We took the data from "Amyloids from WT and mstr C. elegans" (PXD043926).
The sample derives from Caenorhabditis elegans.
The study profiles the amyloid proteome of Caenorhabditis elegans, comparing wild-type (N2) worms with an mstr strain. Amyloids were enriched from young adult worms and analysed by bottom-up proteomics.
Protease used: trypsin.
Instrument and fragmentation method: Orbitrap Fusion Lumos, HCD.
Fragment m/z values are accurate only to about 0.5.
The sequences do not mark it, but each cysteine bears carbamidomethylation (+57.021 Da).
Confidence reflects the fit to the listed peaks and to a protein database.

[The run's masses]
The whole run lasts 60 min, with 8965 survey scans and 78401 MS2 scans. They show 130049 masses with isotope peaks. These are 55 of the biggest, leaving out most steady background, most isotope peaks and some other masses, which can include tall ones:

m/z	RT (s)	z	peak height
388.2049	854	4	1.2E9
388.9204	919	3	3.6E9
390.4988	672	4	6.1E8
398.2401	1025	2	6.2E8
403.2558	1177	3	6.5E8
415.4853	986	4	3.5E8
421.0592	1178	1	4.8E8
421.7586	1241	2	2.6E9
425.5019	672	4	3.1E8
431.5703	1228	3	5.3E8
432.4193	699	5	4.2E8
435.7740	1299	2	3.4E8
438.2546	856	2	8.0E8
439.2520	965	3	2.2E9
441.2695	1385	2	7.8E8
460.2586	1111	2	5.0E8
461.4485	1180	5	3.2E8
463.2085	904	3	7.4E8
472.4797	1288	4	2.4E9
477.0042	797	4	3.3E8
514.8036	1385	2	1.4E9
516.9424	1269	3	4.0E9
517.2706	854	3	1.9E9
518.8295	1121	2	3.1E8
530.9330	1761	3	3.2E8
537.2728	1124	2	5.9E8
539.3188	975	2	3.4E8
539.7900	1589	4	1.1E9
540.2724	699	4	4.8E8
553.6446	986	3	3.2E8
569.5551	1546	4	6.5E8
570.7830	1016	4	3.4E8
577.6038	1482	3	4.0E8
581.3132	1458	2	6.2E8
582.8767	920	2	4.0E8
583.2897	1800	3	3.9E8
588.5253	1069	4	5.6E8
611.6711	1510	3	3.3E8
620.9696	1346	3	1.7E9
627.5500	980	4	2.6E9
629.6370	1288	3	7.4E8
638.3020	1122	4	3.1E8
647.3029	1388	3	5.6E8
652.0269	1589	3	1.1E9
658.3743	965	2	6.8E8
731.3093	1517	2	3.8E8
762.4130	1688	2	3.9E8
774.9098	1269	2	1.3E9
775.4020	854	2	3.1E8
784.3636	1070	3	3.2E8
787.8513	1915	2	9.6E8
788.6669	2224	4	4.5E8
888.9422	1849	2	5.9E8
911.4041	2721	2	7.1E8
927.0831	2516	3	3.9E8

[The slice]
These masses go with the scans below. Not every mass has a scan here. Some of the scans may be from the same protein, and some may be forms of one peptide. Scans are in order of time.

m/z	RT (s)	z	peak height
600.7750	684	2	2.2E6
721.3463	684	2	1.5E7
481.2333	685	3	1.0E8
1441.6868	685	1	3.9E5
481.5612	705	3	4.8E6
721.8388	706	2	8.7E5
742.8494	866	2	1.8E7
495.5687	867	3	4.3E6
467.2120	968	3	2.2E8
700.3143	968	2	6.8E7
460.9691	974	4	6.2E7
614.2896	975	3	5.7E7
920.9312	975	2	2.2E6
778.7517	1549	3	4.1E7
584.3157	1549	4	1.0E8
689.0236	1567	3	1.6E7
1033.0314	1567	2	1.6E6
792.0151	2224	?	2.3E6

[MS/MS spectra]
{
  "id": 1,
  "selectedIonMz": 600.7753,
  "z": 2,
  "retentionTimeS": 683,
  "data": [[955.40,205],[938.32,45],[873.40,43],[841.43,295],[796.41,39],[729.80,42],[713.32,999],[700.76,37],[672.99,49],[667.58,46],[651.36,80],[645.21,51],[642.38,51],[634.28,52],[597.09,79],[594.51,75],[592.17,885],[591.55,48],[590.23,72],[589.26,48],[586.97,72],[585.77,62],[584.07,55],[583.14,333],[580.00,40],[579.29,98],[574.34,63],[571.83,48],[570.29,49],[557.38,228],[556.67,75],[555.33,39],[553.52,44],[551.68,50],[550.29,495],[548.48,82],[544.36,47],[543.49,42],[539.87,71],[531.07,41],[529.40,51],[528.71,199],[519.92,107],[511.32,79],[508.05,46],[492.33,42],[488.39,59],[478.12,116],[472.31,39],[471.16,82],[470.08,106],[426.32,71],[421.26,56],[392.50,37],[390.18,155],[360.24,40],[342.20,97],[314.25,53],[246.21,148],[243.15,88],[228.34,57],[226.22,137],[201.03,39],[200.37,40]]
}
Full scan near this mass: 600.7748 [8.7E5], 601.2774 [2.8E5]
Top hit: SGTNKYCSQR
Chance of being right: 99%
Identified fragments: 390.18 [y3], 550.29 [y4], 713.32 [y5], 841.43 [y6], 421.26 [y6 2+], 955.40 [y7], 478.12 [y7 2+], 528.71 [y8 2+], 557.38 [y9 2+], 246.21 [b3], 360.24 [b4], 488.39 [b5], 651.36 [b6], 519.92 [y8-H2O 2+], 548.48 [y9-H2O 2+], 342.20 [b4-H2O], 634.28 [b6-NH3], 592.17 [parent-H2O 2+]

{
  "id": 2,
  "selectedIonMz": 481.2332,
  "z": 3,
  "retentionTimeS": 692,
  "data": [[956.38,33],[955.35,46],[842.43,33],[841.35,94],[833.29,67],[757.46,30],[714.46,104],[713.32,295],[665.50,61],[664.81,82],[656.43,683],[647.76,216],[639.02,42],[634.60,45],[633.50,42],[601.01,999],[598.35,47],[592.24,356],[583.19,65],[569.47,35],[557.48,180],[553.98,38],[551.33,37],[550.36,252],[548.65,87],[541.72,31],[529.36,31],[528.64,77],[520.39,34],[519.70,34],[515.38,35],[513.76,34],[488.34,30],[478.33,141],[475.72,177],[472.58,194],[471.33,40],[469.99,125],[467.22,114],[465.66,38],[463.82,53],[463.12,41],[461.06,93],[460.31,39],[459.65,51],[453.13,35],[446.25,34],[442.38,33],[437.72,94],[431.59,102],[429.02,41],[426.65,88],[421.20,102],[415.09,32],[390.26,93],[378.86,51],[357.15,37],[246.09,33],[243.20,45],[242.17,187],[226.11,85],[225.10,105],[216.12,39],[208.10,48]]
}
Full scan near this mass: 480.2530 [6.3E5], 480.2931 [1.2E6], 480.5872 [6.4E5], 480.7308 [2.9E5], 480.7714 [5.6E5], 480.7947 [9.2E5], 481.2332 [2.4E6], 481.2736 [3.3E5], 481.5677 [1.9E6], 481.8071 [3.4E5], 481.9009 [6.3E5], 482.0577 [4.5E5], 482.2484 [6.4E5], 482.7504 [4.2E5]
Relative to scan 1, this peptide measures about 241.14 Da heavier. The two peak together, so the shorter may have broken off the longer in the ion source. The peaks in common include that scan's y3, y4, y5, y6, y6 2+, y7 2+ and y9 2+.
Top hit: LQSGTNKYCSQR
Chance of being right: 99%
Identified fragments: 390.26 [y3], 550.36 [y4], 713.32 [y5], 841.35 [y6], 421.20 [y6 2+], 478.33 [y7 2+], 557.48 [y9 2+], 601.01 [y10 2+], 664.81 [y11 2+], 242.17 [b2], 225.10 [b2-NH3], 437.72 [b8-H2O 2+ or y11-H2O 3+], 592.24 [y10-NH3 2+ or y10-H2O 2+], 551.33 [y4 isotope], 714.46 [y5 isotope], 842.43 [y6 isotope]

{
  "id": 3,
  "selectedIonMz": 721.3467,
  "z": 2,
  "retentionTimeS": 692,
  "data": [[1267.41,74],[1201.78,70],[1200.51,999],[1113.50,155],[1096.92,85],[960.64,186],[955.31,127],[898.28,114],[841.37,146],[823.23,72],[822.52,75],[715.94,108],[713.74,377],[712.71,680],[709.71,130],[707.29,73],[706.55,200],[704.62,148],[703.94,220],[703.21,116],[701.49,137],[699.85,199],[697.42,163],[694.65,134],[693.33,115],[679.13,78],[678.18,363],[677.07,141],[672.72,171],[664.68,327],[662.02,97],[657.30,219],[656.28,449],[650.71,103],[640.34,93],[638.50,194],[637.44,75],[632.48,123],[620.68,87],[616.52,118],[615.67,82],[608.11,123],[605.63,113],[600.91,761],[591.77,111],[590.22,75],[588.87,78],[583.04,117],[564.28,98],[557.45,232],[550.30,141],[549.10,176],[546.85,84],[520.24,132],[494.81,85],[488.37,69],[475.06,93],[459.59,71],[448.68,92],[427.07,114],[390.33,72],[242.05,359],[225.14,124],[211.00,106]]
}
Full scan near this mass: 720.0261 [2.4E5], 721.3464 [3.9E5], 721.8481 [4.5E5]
Same neutral mass as scan 2, in a different charge state and at about the same time. The peaks in common include scan 2's b2, y3, y6, y9 2+, y10 2+ and y11 2+.
Top hit: LQSGTNKYCSQR
Chance of being right: 99%
Identified fragments: 390.33 [y3], 841.37 [y6], 955.31 [y7], 1113.50 [y9], 557.45 [y9 2+], 1200.51 [y10], 600.91 [y10 2+], 664.68 [y11 2+], 242.05 [b2], 1267.41 [b11], 823.23 [y6-H2O], 225.14 [b2-NH3], 712.71 [parent-H2O 2+]

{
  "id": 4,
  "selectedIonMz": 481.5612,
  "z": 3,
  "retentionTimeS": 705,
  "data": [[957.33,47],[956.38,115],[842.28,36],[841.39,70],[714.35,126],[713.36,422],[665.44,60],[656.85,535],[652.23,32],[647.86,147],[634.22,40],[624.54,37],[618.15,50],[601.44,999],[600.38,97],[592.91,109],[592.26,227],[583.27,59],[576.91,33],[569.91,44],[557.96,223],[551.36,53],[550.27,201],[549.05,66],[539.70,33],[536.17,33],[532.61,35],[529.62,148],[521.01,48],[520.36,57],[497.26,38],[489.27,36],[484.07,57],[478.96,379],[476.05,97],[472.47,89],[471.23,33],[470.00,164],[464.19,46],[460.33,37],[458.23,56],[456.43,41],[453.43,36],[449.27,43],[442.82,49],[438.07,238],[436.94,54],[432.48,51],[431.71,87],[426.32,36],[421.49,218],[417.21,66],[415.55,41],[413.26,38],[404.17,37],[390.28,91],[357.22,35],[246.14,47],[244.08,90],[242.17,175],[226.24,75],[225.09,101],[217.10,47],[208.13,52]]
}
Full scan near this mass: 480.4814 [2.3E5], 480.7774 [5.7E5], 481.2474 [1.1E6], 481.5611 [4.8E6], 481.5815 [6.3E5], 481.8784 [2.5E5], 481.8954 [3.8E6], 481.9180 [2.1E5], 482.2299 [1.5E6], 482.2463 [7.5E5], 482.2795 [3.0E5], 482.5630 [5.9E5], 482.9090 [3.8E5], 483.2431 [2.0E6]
Compared with scan 3, this peptide measures about 0.98 Da heavier. The peaks in common include scan 3's b2, y3 and y6.
Top hit: LQSGTN(deam)KYCSQR
Chance of being right: 90%
Identified fragments: 390.28 [y3], 550.27 [y4], 713.36 [y5], 841.39 [y6], 421.49 [y6 2+], 956.38 [y7], 478.96 [y7 2+], 529.62 [y8 2+], 557.96 [y9 2+], 601.44 [y10 2+], 665.44 [y11 2+], 242.17 [b2], 592.26 [y10-H2O 2+], 225.09 [b2-NH3], 551.36 [y4 isotope], 714.35 [y5 isotope], 842.28 [y6 isotope], 957.33 [y7 isotope]

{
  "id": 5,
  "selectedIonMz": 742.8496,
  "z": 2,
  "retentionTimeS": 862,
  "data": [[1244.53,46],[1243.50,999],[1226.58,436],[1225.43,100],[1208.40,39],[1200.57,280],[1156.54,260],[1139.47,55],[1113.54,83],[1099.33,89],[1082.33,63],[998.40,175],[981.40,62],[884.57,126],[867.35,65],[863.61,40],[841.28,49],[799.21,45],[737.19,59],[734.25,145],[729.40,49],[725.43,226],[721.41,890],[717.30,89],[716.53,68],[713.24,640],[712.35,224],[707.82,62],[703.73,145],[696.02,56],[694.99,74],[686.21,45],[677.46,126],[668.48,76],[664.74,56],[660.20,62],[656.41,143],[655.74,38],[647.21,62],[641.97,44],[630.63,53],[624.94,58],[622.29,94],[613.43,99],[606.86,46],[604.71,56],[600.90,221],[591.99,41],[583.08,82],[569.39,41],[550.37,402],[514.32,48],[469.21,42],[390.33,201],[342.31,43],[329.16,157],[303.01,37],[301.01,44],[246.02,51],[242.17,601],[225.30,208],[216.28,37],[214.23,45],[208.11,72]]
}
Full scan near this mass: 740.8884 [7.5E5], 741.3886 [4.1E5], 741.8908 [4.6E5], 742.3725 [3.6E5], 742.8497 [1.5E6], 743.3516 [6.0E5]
Against scan 3, this peptide measures about 43.01 Da heavier. Recurring here: scan 3's b2 and y3. Shifted by that mass, divided by the ion's charge: that scan's y6 to 884.57, y7 to 998.40, y9 to 1156.54, y10 to 1243.50, y10 2+ to 622.29.
Top hit: LQSGTNK(carb)YCSQR
Chance of being right: 90%
Identified fragments: 303.01 [y2], 390.33 [y3], 713.24 [y5], 884.57 [y6], 998.40 [y7], 1099.33 [y8], 1156.54 [y9], 1243.50 [y10], 622.29 [y10 2+], 242.17 [b2], 329.16 [b3], 867.35 [y6-NH3], 981.40 [y7-NH3], 1139.47 [y9-NH3], 1225.43 [y10-H2O], 613.43 [y10-H2O 2+], 677.46 [y11-H2O 2+], 469.21 [b5-H2O], 214.23 [a2], 550.37 [y8 2+ or y4], 1244.53 [y10 isotope]

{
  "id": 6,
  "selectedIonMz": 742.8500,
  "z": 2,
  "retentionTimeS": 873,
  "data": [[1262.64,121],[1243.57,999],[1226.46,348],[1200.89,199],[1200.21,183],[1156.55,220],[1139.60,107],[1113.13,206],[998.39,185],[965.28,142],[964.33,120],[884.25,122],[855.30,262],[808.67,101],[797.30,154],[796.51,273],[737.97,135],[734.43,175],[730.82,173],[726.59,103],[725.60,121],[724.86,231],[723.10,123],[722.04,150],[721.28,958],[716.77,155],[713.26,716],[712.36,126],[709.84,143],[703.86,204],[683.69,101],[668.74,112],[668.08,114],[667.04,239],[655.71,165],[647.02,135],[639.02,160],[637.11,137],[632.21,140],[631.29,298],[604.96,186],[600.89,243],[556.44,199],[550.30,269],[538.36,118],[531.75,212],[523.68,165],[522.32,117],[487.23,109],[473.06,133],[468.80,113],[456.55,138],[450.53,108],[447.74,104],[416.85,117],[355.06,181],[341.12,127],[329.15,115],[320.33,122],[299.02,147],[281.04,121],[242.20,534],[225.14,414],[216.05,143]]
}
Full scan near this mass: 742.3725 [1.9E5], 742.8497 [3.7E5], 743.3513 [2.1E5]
Same precursor as scan 5 and at about the same time. The peaks in common include scan 5's b2, b3, y5, y7, y9 and y10.
Top hit: LQSGTNK(carb)YCSQR
Chance of being right: 90%
Identified fragments: 550.30 [y4], 713.26 [y5], 998.39 [y7], 1156.55 [y9], 1243.57 [y10], 242.20 [b2], 329.15 [b3], 487.23 [b5], 225.14 [b2-NH3]

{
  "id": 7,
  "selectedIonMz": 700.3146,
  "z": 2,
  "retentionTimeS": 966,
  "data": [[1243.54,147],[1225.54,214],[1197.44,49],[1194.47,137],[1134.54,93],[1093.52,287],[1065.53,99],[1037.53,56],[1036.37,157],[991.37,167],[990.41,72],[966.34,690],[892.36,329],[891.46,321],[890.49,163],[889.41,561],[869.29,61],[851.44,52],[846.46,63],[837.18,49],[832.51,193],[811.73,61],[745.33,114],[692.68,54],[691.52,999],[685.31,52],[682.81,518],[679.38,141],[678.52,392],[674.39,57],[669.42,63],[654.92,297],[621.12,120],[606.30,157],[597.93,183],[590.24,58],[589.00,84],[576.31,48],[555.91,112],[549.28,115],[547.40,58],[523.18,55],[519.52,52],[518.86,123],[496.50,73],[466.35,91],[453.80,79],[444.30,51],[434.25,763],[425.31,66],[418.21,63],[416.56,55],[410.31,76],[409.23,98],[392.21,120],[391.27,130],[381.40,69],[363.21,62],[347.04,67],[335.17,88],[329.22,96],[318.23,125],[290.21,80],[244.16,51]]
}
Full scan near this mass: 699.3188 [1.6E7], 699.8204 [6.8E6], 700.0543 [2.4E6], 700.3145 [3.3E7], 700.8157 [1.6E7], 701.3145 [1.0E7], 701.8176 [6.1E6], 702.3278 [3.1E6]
Top hit: GMTGFGSGRDVCR
Chance of being right: 99%
Identified fragments: 335.17 [y2], 434.25 [y3], 549.28 [y4], 425.31 [y7 2+], 453.80 [y8 2+], 555.91 [y10 2+], 606.30 [y11 2+], 290.21 [b3], 347.04 [b4], 851.44 [b9], 966.34 [b10], 1065.53 [b11], 1225.54 [b12], 318.23 [y2-NH3], 745.33 [y6-NH3], 889.41 [y8-NH3], 1093.52 [y10-NH3], 1194.47 [y11-NH3], 329.22 [b4-H2O], 466.35 [a5], 523.18 [a6], 1197.44 [a12], 691.52 [parent-H2O 2+], 890.49 [y8-NH3 isotope]

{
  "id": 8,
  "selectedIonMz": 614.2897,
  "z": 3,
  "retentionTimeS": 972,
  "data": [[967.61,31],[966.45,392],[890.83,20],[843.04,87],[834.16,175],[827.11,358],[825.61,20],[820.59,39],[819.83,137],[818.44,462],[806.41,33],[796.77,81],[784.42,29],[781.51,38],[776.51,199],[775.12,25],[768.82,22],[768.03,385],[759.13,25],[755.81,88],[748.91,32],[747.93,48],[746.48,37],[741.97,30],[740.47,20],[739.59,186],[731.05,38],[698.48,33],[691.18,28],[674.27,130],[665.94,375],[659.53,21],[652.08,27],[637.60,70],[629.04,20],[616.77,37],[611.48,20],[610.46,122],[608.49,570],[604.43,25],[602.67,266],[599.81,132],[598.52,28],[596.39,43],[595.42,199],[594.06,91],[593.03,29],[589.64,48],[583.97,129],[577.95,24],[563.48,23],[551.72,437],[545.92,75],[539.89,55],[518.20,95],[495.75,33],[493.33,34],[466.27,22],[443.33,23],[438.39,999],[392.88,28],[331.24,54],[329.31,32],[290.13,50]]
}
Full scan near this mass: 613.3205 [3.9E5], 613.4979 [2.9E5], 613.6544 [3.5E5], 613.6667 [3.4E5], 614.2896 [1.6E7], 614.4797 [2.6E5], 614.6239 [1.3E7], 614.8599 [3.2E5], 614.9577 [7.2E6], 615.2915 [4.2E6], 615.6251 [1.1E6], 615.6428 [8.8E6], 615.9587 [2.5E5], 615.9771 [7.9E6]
Compared with scan 7, this peptide measures about 441.23 Da heavier. The peaks in common include that scan's b3 and b10. Moved by the same mass, divided by the ion's charge: scan 7's y8 2+ to 674.27 (y12 2+ here), y11 2+ to 827.11 (y15 2+ here).
Top hit: GMTGFGSGRDVCREGVR
Chance of being right: 99%
Identified fragments: 438.39 [y7 2+], 602.67 [y10 2+], 674.27 [y12 2+], 518.20 [y14 3+], 827.11 [y15 2+], 551.72 [y15 3+], 595.42 [y16 3+], 290.13 [b3], 966.45 [b10], 755.81 [b14 2+], 784.42 [b15 2+], 834.16 [b16 2+], 610.46 [a7], 776.51 [y6 or y14 2+], 608.49 [parent-H2O 3+], 967.61 [b10 isotope]

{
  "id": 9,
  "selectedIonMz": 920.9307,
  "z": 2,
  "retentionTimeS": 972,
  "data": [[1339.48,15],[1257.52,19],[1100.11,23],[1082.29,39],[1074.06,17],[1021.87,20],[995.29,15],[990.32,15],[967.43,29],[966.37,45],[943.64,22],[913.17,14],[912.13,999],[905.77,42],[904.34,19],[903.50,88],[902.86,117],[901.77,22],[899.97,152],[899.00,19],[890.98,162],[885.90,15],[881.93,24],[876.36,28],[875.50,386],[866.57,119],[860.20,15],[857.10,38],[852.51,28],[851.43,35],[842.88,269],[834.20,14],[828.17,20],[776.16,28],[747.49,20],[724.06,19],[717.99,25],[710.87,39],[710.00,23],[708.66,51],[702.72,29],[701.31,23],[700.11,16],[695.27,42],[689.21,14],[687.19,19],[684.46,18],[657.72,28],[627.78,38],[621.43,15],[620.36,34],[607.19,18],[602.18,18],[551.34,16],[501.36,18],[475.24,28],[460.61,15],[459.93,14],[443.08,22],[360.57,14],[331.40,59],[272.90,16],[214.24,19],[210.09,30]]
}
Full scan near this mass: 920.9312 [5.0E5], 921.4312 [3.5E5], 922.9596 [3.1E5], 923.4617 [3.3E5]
Against scan 7, this peptide measures about 441.23 Da heavier. Recurring here: that scan's b9 and b10. Moved by the same mass: scan 7's y3 to 875.50 (y7 here).
Top hit: GMTGFGSGRDVCREGVR
Chance of being right: 99%
Identified fragments: 331.40 [y3], 875.50 [y7], 695.27 [b8], 851.43 [b9], 966.37 [b10], 620.36 [b7-H2O], 912.13 [parent-H2O 2+], 621.43 [b7-H2O isotope], 876.36 [y7 isotope], 967.43 [b10 isotope]

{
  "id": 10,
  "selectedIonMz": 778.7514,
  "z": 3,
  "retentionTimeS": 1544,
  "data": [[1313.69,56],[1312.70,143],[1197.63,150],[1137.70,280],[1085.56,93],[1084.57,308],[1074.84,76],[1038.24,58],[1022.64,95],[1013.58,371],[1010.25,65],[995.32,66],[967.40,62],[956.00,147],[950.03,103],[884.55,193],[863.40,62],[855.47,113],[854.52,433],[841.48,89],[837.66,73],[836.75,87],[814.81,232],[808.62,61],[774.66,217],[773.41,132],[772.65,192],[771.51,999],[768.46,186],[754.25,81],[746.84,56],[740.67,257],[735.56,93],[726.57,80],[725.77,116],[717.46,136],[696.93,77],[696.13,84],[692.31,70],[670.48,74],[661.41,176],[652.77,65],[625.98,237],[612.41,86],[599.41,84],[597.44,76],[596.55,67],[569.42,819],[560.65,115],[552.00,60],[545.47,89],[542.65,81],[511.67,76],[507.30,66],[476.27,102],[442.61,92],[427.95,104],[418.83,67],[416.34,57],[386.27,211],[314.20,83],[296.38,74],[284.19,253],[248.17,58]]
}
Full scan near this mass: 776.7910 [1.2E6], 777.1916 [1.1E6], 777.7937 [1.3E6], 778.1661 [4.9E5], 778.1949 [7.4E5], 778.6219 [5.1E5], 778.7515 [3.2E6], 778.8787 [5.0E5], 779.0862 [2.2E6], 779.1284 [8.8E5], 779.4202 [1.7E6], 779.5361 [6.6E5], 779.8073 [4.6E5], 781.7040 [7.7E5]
Top hit: EGVRVAQNPADLAELPEEKIR
Chance of being right: 99%
Identified fragments: 416.34 [y3], 545.47 [y4], 771.51 [y6], 386.27 [y6 2+], 884.55 [y7], 1013.58 [y8], 507.30 [y8 2+], 1084.57 [y9], 1197.63 [y10], 599.41 [y10 2+], 1312.70 [y11], 692.31 [y12 2+], 1074.84 [y19 2+], 612.41 [b6], 854.52 [b8], 427.95 [b8 2+], 476.27 [b9 2+], 1022.64 [b10], 511.67 [b10 2+], 1137.70 [b11], 569.42 [b11 2+], 625.98 [b12 2+], 661.41 [b13 2+], 725.77 [b14 2+], 772.65 [y6 isotope], 855.47 [b8 isotope], 1085.56 [y9 isotope], 1313.69 [y11 isotope]

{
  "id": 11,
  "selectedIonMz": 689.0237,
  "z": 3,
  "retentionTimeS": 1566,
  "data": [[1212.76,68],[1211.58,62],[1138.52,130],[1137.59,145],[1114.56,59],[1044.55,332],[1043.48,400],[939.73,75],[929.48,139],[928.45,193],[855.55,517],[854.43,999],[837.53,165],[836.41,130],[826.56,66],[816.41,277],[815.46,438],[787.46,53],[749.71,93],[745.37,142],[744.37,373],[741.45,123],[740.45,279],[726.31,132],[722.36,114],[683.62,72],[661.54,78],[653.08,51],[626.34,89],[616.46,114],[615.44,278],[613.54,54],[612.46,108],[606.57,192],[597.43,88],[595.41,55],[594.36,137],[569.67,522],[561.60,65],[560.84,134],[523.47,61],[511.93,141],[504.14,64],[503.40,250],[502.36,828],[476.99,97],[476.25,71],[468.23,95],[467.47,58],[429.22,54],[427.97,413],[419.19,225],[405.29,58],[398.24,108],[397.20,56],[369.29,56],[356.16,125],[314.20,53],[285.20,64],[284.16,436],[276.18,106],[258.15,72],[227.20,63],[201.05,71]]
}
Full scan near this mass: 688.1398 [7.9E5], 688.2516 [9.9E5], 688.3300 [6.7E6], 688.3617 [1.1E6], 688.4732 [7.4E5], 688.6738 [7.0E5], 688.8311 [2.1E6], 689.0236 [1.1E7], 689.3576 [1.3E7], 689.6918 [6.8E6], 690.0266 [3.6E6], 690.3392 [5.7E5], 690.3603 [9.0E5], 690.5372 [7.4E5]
Compared with scan 10, the neutral mass is about 269.18 Da lighter. Recurring here: that scan's b6, b8, b8 2+, b9 2+, b10 2+, b11, b11 2+ and b13 2+. Shifted by that mass: scan 10's y4 to 276.18 (y2 here), y6 to 502.36 (y4 here), y7 to 615.44 (y5 here), y8 to 744.37 (y6 here), y9 to 815.46 (y7 here).
Top hit: EGVRVAQNPADLAELPEEK
Chance of being right: 99%
Identified fragments: 276.18 [y2], 405.29 [y3], 502.36 [y4], 615.44 [y5], 744.37 [y6], 815.46 [y7], 928.45 [y8], 1043.48 [y9], 1114.56 [y10], 1211.58 [y11], 606.57 [y11 2+], 612.46 [b6], 740.45 [b7], 854.43 [b8], 427.97 [b8 2+], 476.25 [b9 2+], 511.93 [b10 2+], 1137.59 [b11], 569.67 [b11 2+], 661.54 [b13 2+], 594.36 [b6-H2O], 722.36 [b7-H2O], 836.41 [b8-H2O], 837.53 [b8-NH3], 467.47 [b9-H2O 2+], 826.56 [a8], 597.43 [y11-H2O 2+ or y5-H2O], 726.31 [b14 2+ or y6-H2O], 503.40 [y4 isotope], 613.54 [b6 isotope], 616.46 [y5 isotope], 741.45 [b7 isotope], 745.37 [y6 isotope], 816.41 [y7 isotope], 855.55 [b8 isotope], 929.48 [y8 isotope], 1044.55 [y9 isotope], 1138.52 [b11 isotope]

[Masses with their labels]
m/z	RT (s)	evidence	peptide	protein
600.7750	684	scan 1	SGTNKYCSQR	unc-87
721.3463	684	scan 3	LQSGTNKYCSQR	unc-87
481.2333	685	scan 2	LQSGTNKYCSQR	unc-87
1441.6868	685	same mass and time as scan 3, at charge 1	LQSGTNKYCSQR	unc-87
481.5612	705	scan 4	LQSGTN(deam)KYCSQR	unc-87
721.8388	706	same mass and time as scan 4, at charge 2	LQSGTN(deam)KYCSQR	unc-87
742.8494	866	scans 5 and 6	LQSGTNK(carb)YCSQR	unc-87
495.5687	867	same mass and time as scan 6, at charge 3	LQSGTNK(carb)YCSQR	unc-87
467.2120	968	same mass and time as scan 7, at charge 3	GMTGFGSGRDVCR	unc-87
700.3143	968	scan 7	GMTGFGSGRDVCR	unc-87
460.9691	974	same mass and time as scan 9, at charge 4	GMTGFGSGRDVCREGVR	unc-87
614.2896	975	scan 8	GMTGFGSGRDVCREGVR	unc-87
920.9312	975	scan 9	GMTGFGSGRDVCREGVR	unc-87
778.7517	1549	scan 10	EGVRVAQNPADLAELPEEKIR	unc-87
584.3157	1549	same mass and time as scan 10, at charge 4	EGVRVAQNPADLAELPEEKIR	unc-87
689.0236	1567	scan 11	EGVRVAQNPADLAELPEEK	unc-87
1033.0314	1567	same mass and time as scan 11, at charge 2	EGVRVAQNPADLAELPEEK	unc-87
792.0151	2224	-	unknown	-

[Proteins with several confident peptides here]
- Scans 1, 2, 3, 4, 5, 6, 7, 8, 9, 10 and 11: 6 peptides of Protein unc-87 (unc-87, P37806). These scans cover residues 287-332 of its 565 residues.